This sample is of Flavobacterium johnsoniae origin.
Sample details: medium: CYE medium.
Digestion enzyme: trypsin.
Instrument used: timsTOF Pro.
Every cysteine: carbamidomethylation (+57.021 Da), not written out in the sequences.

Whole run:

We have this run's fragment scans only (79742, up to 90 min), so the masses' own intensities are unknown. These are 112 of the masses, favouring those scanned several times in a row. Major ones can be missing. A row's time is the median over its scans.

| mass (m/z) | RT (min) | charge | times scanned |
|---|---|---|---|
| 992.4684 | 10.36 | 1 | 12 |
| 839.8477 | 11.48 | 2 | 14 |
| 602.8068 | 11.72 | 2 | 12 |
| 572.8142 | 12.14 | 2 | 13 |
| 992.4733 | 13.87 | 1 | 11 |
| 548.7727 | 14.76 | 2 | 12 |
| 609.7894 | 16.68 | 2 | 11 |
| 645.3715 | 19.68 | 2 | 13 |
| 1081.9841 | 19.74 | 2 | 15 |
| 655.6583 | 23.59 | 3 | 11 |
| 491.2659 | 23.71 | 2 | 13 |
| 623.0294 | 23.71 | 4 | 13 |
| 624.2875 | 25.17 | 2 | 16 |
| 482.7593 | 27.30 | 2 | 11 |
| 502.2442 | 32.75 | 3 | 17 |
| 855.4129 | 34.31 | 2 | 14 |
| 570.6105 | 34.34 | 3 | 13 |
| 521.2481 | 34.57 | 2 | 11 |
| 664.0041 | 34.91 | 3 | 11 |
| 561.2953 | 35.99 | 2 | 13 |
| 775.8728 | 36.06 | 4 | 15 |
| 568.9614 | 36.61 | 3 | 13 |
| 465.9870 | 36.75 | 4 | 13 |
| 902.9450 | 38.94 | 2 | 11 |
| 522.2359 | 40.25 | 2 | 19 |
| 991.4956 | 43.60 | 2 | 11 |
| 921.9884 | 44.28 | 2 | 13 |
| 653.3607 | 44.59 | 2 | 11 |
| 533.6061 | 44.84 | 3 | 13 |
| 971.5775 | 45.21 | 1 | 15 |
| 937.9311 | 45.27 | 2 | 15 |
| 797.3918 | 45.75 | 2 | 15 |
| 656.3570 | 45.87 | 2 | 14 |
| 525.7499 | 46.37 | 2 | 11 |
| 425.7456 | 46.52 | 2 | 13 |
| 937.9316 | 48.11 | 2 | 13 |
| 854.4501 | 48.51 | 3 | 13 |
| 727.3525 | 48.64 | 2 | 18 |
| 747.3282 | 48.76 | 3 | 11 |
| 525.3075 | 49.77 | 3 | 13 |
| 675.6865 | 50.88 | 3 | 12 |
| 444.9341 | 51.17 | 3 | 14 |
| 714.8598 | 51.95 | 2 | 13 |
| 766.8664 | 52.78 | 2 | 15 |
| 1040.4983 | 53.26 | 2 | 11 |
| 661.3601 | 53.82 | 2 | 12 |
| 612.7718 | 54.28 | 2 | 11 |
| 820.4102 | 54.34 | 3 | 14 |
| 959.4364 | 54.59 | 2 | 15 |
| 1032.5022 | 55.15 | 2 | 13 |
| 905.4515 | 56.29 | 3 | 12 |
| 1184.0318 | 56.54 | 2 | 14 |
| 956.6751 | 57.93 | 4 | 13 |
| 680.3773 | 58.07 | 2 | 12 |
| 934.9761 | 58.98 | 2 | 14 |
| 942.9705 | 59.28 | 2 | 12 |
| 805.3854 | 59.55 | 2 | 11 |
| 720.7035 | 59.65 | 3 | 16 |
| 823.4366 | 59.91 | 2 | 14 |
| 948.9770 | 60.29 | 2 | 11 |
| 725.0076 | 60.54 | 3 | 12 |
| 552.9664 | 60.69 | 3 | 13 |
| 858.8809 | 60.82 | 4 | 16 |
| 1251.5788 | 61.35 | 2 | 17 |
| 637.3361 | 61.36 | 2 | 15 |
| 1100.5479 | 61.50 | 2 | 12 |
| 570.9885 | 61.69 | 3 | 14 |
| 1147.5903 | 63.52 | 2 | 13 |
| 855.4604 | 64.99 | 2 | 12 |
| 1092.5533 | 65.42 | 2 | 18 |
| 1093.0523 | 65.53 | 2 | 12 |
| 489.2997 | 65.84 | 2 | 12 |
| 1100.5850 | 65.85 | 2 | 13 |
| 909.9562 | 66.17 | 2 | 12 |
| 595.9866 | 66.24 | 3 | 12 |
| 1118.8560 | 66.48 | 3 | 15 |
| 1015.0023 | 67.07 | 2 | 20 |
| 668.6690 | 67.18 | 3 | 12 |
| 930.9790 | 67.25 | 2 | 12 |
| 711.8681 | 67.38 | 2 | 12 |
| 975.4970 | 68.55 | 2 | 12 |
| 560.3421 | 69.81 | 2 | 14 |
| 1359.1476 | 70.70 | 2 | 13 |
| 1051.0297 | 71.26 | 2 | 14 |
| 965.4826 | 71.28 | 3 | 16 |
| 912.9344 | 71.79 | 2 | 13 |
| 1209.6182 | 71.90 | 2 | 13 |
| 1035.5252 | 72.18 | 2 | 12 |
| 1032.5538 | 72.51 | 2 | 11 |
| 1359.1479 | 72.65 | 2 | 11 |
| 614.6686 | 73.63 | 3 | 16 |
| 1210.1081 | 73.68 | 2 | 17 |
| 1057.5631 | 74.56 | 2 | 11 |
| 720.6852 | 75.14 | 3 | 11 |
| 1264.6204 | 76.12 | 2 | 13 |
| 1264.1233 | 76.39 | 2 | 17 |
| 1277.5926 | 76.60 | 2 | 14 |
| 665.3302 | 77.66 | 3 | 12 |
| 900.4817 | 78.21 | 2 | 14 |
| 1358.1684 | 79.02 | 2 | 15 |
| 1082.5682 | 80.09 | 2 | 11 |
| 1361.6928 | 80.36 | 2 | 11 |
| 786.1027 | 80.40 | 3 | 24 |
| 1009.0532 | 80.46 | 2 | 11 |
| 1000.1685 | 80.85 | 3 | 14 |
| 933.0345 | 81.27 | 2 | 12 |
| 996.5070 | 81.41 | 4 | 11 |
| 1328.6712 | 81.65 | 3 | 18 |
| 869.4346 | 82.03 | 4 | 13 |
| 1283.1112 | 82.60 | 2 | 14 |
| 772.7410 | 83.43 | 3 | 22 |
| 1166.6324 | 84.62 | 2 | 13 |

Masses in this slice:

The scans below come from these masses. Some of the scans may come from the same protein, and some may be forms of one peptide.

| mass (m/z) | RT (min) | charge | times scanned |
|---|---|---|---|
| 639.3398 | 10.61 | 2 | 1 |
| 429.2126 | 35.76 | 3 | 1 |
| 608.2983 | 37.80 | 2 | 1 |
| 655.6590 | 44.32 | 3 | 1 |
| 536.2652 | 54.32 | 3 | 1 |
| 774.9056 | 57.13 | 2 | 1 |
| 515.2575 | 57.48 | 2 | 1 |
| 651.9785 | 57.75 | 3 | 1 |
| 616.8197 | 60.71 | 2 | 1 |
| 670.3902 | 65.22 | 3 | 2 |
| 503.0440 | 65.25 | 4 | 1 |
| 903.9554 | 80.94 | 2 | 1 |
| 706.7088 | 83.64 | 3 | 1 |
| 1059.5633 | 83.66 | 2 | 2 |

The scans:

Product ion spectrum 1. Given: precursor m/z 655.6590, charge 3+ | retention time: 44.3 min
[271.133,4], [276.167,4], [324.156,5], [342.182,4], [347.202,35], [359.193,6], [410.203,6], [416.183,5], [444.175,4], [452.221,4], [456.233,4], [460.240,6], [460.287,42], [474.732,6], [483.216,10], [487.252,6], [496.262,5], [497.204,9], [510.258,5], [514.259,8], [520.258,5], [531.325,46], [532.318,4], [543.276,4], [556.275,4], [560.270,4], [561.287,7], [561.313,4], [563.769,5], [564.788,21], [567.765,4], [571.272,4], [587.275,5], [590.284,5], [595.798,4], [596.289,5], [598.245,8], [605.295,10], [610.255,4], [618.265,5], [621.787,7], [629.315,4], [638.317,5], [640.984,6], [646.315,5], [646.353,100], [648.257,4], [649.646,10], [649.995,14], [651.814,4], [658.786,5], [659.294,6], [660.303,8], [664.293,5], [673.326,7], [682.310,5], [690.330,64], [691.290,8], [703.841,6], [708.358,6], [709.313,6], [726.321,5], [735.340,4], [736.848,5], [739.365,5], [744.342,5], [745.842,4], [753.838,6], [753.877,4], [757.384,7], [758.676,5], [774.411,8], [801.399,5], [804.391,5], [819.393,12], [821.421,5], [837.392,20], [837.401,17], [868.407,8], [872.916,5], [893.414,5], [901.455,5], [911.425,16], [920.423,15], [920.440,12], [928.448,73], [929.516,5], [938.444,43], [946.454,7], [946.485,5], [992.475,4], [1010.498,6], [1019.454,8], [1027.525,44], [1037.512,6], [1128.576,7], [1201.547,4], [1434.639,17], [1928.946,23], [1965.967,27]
Proposed peptide: TLTHNSYPLTFEGSLER
Probability: 0.25
Protein: Collagen triple helix repeat protein (BKM63_21430, A0A1J7BMP2), if the peptide is right
Matched peaks: 410.203 [y7-H2O++]; 487.252 [y4-NH3]; 514.259 [b9++]; 543.276 [y5-H2O]; 556.275 [b10-NH3++]; 561.287 [y5]; 564.788 [b10++]; 629.315 [b11-H2O++]; 638.317 [b11++]; 649.646 [p-H2O+++]; 649.995 [p-NH3+++]; 673.326 [y6-NH3]; 690.330 [y6]; 819.393 [y7-H2O]; 837.401 [y7]; 920.440 [y8-H2O]; 938.444 [y8]; 1010.498 [b9-NH3]; 1027.525 [b9]; 1128.576 [b10]

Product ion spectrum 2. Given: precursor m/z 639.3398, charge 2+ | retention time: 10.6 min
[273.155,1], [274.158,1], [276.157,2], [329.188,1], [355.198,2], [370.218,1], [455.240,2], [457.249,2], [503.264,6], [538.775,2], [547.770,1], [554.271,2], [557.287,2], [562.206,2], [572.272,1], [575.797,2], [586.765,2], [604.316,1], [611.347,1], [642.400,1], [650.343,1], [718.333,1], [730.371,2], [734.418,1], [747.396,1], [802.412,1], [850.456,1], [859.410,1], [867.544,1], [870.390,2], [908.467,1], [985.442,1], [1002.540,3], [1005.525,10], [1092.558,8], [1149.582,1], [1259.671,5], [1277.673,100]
Proposed peptide: GKSPEKEFVEK
Probability: 0.90
Protein: Hypothetical lipoprotein (Fjoh_4206, A5FC53)
Matched peaks: 273.155 [b3]; 276.157 [y2]; 503.264 [y8++]; 557.287 [b10-H2O++]; 908.467 [y7]; 1002.540 [b9]; 1005.525 [y8]; 1092.558 [y9]; 1277.673 [p]

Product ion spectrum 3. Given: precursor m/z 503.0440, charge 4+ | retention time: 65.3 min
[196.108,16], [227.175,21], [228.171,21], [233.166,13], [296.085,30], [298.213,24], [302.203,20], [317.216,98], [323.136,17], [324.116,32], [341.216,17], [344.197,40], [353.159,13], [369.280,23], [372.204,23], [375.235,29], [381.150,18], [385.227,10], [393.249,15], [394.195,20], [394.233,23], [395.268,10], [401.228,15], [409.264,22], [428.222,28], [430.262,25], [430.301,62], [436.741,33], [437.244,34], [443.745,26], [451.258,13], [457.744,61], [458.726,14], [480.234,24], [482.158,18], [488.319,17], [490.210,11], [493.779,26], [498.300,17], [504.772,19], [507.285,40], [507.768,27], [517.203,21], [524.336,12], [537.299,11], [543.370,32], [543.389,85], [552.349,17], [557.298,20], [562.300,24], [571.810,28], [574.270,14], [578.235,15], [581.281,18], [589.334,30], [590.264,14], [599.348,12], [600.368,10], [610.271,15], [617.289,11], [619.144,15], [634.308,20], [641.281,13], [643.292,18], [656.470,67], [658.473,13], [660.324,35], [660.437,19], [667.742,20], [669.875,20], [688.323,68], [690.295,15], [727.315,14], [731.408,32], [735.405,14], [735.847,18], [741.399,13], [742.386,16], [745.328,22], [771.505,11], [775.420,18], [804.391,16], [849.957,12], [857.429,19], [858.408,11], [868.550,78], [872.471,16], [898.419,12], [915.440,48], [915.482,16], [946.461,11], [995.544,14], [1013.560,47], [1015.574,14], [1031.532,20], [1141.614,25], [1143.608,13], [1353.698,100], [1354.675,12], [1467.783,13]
Proposed peptide: LLAVHHENVQPDILILGK
Probability: 0.99
Protein: ornithine aminotransferase (Fjoh_4657, A5FAX1)
Matched peaks: 227.175 [b2]; 298.213 [b3]; 317.216 [y3]; 381.150 [internal-HEN]; 430.301 [y4]; 457.744 [b8++]; 507.285 [b9++]; 543.389 [y5]; 562.300 [b10-H2O++]; 656.470 [y6]; 669.875 [y12++]; 771.505 [y7]; 868.550 [y8]; 995.544 [b9-H2O]; 1013.560 [b9]; 1141.614 [b10]; 1353.698 [b12]

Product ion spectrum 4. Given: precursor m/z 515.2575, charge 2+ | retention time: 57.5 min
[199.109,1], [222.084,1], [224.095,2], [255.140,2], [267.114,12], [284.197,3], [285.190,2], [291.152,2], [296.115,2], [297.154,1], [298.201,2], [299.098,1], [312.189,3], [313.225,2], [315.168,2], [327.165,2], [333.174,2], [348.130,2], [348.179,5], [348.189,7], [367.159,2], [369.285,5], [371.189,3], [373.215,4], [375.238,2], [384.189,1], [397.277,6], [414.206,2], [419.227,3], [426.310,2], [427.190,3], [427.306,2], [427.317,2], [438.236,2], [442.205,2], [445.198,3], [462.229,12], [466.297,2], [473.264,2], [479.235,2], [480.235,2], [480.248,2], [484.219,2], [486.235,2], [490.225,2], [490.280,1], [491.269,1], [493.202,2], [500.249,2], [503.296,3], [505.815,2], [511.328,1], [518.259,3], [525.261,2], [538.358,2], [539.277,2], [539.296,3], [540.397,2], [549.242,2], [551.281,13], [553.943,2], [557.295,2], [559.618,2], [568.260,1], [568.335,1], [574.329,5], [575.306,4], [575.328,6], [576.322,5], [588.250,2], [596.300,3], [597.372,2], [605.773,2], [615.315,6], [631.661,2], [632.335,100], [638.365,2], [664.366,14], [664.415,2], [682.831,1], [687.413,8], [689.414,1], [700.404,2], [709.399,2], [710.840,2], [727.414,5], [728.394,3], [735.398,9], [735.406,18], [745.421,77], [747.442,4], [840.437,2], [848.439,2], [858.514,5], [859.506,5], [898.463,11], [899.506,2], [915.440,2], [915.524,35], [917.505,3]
Proposed peptide: MYALAFDAK
Probability: 0.99
Protein: Cysteine desulfuration protein SufE (SAMN05444388_101766, A0A1M5H9Z7)
Matched peaks: 267.114 [a2]; 315.168 [y3-H2O]; 333.174 [y3]; 462.229 [y4-H2O]; 479.235 [b4]; 480.248 [y4]; 551.281 [y5]; 664.366 [y6]; 735.406 [y7]; 898.463 [y8]
Likely co-fragmented peptide: IGILGLNGSGK/2 at m/z 514.81, with 284.197 [b3]; 348.189 [y4]; 632.335 [y7]; 745.421 [y8]; 915.524 [y10]

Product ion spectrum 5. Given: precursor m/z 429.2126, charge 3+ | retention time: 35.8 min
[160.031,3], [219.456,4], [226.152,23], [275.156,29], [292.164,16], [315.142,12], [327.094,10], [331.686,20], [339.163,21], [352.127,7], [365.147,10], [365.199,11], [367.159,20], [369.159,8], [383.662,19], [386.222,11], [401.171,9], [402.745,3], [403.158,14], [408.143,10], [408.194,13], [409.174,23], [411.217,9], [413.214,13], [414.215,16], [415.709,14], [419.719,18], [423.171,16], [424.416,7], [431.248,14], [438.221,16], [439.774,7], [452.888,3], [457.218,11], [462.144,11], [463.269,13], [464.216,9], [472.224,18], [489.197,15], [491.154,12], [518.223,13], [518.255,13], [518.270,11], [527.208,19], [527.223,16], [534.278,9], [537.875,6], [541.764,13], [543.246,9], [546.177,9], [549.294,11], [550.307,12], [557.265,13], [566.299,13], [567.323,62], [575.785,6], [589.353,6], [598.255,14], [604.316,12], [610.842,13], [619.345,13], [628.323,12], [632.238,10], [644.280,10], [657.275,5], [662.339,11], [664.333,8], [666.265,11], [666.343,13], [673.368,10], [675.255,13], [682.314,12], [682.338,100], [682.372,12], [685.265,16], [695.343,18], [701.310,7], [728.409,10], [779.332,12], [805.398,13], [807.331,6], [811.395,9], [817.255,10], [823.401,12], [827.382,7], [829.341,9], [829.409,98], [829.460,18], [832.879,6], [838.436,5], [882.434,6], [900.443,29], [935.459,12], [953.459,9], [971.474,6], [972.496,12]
Proposed peptide: WQAAFDEYKK
Probability: 0.99
Protein: Heme A synthase (ctaA, A5FA69)
Matched peaks: 275.156 [y4-H2O++]; 315.142 [b2]; 369.159 [b3-NH3]; 457.218 [b4]; 541.764 [y9-NH3++]; 549.294 [y4-H2O]; 567.323 [y4]; 664.333 [y5-H2O]; 682.338 [y5]; 701.310 [b6-H2O]; 811.395 [y6-H2O]; 829.409 [y6]; 882.434 [y7-H2O]; 900.443 [y7]; 953.459 [y8-H2O]; 971.474 [y8]

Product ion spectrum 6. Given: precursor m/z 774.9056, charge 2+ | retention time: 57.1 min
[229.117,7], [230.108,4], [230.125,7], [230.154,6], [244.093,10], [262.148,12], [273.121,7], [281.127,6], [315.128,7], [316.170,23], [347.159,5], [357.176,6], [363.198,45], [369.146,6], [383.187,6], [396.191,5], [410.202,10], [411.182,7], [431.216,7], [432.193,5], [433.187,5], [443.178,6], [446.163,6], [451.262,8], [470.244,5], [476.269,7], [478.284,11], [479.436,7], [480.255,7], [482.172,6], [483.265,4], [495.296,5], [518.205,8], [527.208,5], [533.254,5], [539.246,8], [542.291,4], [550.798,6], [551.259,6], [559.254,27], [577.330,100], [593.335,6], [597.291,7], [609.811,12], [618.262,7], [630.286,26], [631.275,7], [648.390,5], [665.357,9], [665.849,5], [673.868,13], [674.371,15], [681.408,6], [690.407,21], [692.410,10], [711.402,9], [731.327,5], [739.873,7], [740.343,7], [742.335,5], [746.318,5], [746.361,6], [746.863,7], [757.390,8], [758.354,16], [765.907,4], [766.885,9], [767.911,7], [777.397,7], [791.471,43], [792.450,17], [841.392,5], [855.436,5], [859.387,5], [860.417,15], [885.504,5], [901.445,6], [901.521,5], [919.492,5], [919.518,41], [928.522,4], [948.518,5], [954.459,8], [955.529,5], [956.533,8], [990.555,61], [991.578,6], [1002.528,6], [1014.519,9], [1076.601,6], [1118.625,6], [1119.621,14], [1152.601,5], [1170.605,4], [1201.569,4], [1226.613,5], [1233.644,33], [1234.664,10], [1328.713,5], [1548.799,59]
Proposed peptide: AMIDQAQTLTLTSR
Probability: 0.99
Protein: ornithine aminotransferase (Fjoh_4657, A5FAX1)
Matched peaks: 229.117 [internal-ID]; 244.093 [internal-DQ]; 262.148 [y2]; 315.128 [internal-DQA]; 316.170 [b3]; 357.176 [internal-IDQ]; 363.198 [y3]; 451.262 [y8-H2O++]; 550.798 [y10-H2O++]; 559.254 [b5]; 577.330 [y5]; 630.286 [b6]; 665.357 [y12-NH3++]; 673.868 [y12++]; 674.371 [y12++ M+1]; 690.407 [y6]; 740.343 [b7-H2O]; 758.354 [b7]; 765.907 [p-H2O++]; 791.471 [y7]; 841.392 [b8-H2O]; 859.387 [b8]; 901.521 [y8-H2O]; 919.518 [y8]; 954.459 [b9-H2O]; 990.555 [y9]; 1118.625 [y10]; 1233.644 [y11]; 1328.713 [y12-H2O]; 1548.799 [p]

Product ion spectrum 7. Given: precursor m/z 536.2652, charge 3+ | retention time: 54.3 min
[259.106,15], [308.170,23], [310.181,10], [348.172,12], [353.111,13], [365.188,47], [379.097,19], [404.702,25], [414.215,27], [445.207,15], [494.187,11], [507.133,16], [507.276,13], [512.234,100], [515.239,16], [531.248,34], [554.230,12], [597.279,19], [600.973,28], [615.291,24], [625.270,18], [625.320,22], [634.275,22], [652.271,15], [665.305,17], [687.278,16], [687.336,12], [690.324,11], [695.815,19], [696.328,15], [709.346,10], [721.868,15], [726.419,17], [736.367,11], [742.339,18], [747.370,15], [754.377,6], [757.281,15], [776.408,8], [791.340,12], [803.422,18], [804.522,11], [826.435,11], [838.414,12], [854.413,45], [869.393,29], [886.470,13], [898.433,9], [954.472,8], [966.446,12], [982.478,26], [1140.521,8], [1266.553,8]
Proposed peptide: INIHNDFQLSDYK
Probability: 0.99
Protein: Heme A synthase (ctaA, A5FA69)
Matched peaks: 310.181 [y2]; 512.234 [y4]; 625.270 [y10-NH3++]; 625.320 [y5]; 690.324 [y11++]; 747.370 [y12++]; 854.413 [b7]; 954.472 [a8]; 982.478 [b8]; 1266.553 [y10]

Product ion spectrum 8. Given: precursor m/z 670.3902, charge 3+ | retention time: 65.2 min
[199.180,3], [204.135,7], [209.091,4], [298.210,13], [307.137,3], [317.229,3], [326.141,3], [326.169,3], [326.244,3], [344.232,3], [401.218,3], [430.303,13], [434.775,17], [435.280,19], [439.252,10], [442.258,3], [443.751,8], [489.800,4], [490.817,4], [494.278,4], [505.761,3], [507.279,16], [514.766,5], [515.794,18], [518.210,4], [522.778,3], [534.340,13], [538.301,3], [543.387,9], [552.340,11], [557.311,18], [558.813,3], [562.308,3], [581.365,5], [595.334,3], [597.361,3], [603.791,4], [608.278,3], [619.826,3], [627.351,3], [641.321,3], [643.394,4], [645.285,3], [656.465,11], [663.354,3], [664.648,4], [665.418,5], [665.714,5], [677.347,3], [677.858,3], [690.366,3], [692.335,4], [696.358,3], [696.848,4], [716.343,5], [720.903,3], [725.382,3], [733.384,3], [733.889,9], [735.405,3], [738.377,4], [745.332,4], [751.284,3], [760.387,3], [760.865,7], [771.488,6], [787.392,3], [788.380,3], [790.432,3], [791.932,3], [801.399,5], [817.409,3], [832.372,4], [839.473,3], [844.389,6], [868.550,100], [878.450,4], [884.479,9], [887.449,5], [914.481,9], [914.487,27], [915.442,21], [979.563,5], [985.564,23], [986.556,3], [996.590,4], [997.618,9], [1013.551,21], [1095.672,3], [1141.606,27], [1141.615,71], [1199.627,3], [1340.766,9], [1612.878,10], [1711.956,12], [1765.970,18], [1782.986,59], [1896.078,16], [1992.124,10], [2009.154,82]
Same neutral mass as scan 3, in a different charge state and at about the same time. Shared peaks include that scan's b9, b9++, b10, y4, y5, y6, y7 and y8.
Proposed peptide: LLAVHHENVQPDILILGK
Probability: 0.99
Protein: ornithine aminotransferase (Fjoh_4657, A5FAX1)
Matched peaks: 199.180 [a2]; 204.135 [y2]; 298.210 [b3]; 326.169 [internal-PDI]; 430.303 [y4]; 434.775 [y8++]; 439.252 [internal-PDIL]; 489.800 [y9-H2O++]; 507.279 [b9++]; 518.210 [internal-HHEN]; 534.340 [b5]; 543.387 [y5]; 552.340 [internal-PDILI]; 562.308 [b10-H2O++]; 619.826 [b11++]; 656.465 [y6]; 665.418 [internal-PDILIL]; 677.347 [b12++]; 725.382 [b13-NH3++]; 733.889 [b13++]; 771.488 [y7]; 790.432 [b14++]; 868.550 [y8]; 914.487 [b8]; 996.590 [y9]; 1013.551 [b9]; 1095.672 [y10]; 1141.615 [b10]; 1612.878 [y14]; 1711.956 [y15]; 1765.970 [y16-NH3]; 1782.986 [y16]; 1896.078 [y17]; 2009.154 [p]

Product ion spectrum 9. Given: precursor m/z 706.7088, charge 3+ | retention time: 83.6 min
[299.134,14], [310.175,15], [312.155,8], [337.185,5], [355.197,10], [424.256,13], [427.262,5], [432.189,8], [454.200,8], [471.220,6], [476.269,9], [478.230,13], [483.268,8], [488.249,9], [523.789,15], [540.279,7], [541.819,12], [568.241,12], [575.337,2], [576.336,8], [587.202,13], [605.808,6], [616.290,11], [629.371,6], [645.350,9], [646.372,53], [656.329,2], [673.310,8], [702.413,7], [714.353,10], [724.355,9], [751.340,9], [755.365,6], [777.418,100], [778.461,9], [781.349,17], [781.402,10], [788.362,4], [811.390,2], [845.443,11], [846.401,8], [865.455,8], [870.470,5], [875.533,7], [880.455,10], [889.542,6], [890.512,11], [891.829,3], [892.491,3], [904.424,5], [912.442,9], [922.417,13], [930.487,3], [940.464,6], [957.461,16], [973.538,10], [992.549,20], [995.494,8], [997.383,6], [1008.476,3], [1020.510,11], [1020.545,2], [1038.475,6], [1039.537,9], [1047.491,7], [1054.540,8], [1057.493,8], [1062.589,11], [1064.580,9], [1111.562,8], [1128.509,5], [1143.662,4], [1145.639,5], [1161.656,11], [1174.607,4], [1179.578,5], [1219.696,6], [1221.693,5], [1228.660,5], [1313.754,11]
Proposed peptide: GTTLGADNGLGVATIMAVLESK
Probability: 0.90
Protein: Cytosol non-specific dipeptidase (Fjoh_2400, A5FH86)
Matched peaks: 355.197 [b4-H2O]; 476.269 [y4]; 575.337 [y5]; 616.290 [b7]; 646.372 [y6]; 777.418 [y7]; 890.512 [y8]; 957.461 [b11]; 973.538 [y9-H2O]; 1062.589 [y10]; 1143.662 [y11-H2O]; 1161.656 [y11]; 1313.754 [y13-H2O]

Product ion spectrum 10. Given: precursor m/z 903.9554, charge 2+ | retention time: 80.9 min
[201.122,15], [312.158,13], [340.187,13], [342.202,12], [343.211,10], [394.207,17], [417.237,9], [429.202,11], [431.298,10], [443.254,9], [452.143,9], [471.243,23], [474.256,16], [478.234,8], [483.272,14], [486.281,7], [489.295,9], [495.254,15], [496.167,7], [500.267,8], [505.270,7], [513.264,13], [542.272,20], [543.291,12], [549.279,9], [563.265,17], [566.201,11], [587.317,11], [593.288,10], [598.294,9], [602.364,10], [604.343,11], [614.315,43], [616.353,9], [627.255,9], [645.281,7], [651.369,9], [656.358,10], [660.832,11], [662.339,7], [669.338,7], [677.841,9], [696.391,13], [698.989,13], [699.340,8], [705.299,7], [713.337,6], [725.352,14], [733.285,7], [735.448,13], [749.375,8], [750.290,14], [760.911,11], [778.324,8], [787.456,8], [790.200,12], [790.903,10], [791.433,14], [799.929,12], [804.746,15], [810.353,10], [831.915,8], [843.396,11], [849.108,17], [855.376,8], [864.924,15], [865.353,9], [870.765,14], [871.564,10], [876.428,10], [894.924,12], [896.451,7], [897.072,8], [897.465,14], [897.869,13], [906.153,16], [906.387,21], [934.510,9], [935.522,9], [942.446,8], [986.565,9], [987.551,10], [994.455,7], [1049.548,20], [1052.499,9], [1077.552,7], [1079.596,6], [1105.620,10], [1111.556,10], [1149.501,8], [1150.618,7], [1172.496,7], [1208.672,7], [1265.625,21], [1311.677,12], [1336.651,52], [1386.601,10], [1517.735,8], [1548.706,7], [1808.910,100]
Proposed peptide: DILEADTDFIDEIGLK
Probability: 0.90
Protein: Cysteine desulfuration protein SufE (SAMN05444388_101766, A0A1M5H9Z7)
Matched peaks: 201.122 [a2]; 342.202 [b3]; 471.243 [b4]; 542.272 [b5]; 656.358 [y6-H2O]; 787.456 [y7]; 855.376 [b8-H2O]; 934.510 [y8]; 1049.548 [y9]; 1265.625 [y11]; 1336.651 [y12]

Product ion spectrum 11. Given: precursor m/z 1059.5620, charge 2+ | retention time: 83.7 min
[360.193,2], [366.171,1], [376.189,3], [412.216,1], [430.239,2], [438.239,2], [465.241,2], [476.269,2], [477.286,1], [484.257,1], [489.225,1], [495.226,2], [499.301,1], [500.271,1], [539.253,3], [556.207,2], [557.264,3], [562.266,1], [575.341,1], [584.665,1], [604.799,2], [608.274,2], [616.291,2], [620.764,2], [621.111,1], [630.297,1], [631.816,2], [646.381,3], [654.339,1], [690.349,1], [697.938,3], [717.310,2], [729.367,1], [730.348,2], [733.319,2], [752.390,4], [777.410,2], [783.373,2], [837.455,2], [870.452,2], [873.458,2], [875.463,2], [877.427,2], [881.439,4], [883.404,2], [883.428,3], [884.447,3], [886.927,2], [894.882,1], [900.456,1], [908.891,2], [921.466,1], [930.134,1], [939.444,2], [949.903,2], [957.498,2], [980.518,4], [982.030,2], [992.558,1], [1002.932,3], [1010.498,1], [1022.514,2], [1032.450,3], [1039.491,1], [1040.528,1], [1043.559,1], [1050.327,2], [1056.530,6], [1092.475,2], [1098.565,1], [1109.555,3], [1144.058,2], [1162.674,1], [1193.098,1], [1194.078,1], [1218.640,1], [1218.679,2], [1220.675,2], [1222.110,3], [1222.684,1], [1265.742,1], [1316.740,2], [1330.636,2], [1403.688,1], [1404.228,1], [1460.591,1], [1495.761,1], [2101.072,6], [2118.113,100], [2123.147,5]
The same neutral mass as scan 9, in a different charge state and at about the same time. Recurring here: that scan's b7, y4, y5, y6 and y7.
Proposed peptide: GTTLGADNGLGVATIMAVLESK
Probability: 0.90
Protein: Cytosol non-specific dipeptidase (Fjoh_2400, A5FH86)
Matched peaks: 412.216 [b5-H2O]; 476.269 [y4]; 575.341 [y5]; 616.291 [b7]; 646.381 [y6]; 730.348 [b8]; 777.410 [y7]; 873.458 [y18++]; 883.404 [b10-NH3]; 900.456 [b10]; 939.444 [b11-H2O]; 980.518 [y20++]; 1039.491 [b12-NH3]; 1056.530 [b12]; 1109.555 [b13-H2O]; 1218.679 [y12]; 2118.113 [p]

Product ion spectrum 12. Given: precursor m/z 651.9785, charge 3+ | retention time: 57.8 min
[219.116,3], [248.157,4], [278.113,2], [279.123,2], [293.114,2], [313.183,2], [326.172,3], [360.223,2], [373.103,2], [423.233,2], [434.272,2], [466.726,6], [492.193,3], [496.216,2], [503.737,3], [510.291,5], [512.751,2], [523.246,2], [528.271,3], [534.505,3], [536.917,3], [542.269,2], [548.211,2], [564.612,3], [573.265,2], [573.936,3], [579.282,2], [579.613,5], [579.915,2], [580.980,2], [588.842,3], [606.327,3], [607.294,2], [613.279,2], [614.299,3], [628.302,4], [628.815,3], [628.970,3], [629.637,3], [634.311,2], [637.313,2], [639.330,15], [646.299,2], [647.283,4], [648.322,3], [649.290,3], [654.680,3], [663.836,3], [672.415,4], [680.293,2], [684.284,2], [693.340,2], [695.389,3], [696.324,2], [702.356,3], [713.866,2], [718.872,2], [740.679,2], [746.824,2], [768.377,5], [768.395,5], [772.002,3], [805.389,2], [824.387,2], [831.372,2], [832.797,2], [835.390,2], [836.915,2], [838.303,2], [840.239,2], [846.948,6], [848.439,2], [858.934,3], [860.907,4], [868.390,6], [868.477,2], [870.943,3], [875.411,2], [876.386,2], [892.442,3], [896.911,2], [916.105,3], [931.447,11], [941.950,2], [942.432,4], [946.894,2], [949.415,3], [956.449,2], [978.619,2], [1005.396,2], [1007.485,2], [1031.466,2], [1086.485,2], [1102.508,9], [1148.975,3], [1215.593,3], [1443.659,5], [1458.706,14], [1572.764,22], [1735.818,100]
Proposed peptide: AFYNDKLGNYEEYVTK
Probability: 0.99
Protein: ornithine aminotransferase (Fjoh_4657, A5FAX1)
Matched peaks: 219.116 [b2]; 248.157 [y2]; 278.113 [internal-YN]; 293.114 [internal-YE]; 496.216 [b4]; 503.737 [b9-NH3++]; 510.291 [y4]; 523.246 [y8++]; 628.302 [y15+++]; 639.330 [y5]; 646.299 [p-NH3+++]; 649.290 [b11-H2O++]; 663.836 [y11-NH3++]; 768.377 [y6]; 835.390 [b7-NH3]; 931.447 [y7]; 941.950 [y15++]; 1102.508 [y9]; 1215.593 [y10]; 1458.706 [y12]; 1572.764 [y13]; 1735.818 [y14]

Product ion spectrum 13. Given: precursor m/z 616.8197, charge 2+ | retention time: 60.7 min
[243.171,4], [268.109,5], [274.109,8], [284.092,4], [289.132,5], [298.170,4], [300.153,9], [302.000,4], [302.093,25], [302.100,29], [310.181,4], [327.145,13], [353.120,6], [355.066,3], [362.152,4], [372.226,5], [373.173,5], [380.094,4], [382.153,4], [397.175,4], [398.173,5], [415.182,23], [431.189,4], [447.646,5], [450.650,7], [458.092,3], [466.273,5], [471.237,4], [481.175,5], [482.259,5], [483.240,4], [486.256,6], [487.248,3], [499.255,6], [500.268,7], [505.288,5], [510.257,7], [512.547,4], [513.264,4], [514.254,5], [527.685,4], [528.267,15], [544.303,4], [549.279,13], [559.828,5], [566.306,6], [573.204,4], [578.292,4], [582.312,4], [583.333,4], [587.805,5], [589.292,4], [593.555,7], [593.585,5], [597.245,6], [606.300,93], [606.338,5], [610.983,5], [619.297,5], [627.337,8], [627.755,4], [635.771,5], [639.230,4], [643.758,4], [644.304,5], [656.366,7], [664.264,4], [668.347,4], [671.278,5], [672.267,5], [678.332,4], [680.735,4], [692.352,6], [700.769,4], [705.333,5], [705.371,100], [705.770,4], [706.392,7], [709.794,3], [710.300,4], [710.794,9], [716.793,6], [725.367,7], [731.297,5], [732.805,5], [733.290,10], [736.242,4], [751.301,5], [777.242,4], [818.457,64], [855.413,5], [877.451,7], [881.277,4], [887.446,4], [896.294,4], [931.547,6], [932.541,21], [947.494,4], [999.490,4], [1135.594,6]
Proposed peptide: DGEILVGCLTR
Probability: 0.99
Protein: Cytosol non-specific dipeptidase (Fjoh_2400, A5FH86)
Matched peaks: 274.109 [a3]; 284.092 [b3-H2O]; 300.153 [internal-GEI]; 302.100 [b3]; 372.226 [y3-NH3]; 397.175 [b4-H2O]; 415.182 [b4]; 466.273 [y8++]; 500.268 [a5]; 510.257 [b5-H2O]; 528.267 [b5]; 549.279 [y4]; 606.300 [y5]; 627.337 [b6]; 705.371 [y6]; 818.457 [y7]; 931.547 [y8]

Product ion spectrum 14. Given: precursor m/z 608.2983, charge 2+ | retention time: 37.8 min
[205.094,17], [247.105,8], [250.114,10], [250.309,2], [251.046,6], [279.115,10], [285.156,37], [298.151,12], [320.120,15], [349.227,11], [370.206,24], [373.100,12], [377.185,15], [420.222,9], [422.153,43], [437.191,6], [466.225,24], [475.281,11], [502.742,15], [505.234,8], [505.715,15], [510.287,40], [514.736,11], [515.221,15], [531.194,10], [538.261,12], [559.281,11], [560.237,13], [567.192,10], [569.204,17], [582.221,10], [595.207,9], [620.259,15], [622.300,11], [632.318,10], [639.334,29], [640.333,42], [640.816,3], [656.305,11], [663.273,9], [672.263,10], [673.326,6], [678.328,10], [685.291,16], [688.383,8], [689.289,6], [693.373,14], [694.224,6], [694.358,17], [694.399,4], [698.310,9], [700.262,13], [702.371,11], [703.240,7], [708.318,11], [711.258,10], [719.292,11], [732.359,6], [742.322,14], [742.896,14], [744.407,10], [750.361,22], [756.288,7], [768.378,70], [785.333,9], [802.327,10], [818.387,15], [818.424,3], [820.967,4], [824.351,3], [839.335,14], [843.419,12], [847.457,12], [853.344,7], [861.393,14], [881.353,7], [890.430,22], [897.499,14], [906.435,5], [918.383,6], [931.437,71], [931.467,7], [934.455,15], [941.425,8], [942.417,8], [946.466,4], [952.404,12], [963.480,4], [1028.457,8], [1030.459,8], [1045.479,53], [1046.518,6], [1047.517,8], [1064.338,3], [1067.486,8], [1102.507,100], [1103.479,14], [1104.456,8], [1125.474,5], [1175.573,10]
Compared with scan 12, the neutral mass is about 738.33 Da lighter. Shared peaks include that scan's y4, y5, y6, y7 and y9.
Proposed peptide: LGNYEEYVTK
Probability: 0.99
Protein: ornithine aminotransferase (Fjoh_4657, A5FAX1)
Matched peaks: 285.156 [b3]; 422.153 [internal-YEE]; 466.225 [y7++]; 510.287 [y4]; 514.736 [y8-NH3++]; 560.237 [b5-NH3]; 639.334 [y5]; 750.361 [y6-H2O]; 768.378 [y6]; 931.437 [y7]; 1028.457 [y8-NH3]; 1045.479 [y8]; 1102.507 [y9]

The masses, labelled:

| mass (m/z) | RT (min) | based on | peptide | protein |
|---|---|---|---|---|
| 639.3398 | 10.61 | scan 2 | GKSPEKEFVEK | Hypothetical lipoprotein (A5FC53) |
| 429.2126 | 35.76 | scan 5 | WQAAFDEYKK | ctaA |
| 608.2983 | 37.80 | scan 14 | LGNYEEYVTK | ornithine aminotransferase (A5FAX1) |
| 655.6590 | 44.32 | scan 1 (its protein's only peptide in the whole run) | TLTHNSYPLTFEGSLER (only a guess) | Collagen triple helix repeat protein (A0A1J7BMP2), if the peptide is right (rests on one peptide) |
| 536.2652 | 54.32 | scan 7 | INIHNDFQLSDYK | ctaA |
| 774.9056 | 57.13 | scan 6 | AMIDQAQTLTLTSR | ornithine aminotransferase (A5FAX1) |
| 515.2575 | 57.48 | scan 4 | MYALAFDAK | Cysteine desulfuration protein SufE (A0A1M5H9Z7) |
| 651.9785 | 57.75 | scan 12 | AFYNDKLGNYEEYVTK | ornithine aminotransferase (A5FAX1) |
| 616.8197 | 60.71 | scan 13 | DGEILVGCLTR | Cytosol non-specific dipeptidase (A5FH86) |
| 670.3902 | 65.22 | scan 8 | LLAVHHENVQPDILILGK | ornithine aminotransferase (A5FAX1) |
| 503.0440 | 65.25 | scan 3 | LLAVHHENVQPDILILGK | ornithine aminotransferase (A5FAX1) |
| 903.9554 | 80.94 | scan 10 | DILEADTDFIDEIGLK | Cysteine desulfuration protein SufE (A0A1M5H9Z7) |
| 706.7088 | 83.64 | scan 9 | GTTLGADNGLGVATIMAVLESK | Cytosol non-specific dipeptidase (A5FH86) |
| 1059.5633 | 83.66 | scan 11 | GTTLGADNGLGVATIMAVLESK | Cytosol non-specific dipeptidase (A5FH86) |

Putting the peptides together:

- Scans 3, 6, 8, 12 and 14: 4 peptides of ornithine aminotransferase (Fjoh_4657, A5FAX1). These scans cover residues 72-101 and 248-265 of its 417 residues.
- Scans 4 and 10: 2 peptides of Cysteine desulfuration protein SufE (SAMN05444388_101766, A0A1M5H9Z7). These scans cover residues 95-110 and 130-138 of its 141 residues.
- Scans 5 and 7: 2 peptides of Heme A synthase (ctaA, A5FA69). These scans cover residues 56-65 and 72-84 of its 341 residues.
- Scans 9, 11 and 13: 2 peptides of Cytosol non-specific dipeptidase (Fjoh_2400, A5FH86). These scans cover residues 110-131 and 356-366 of its 486 residues.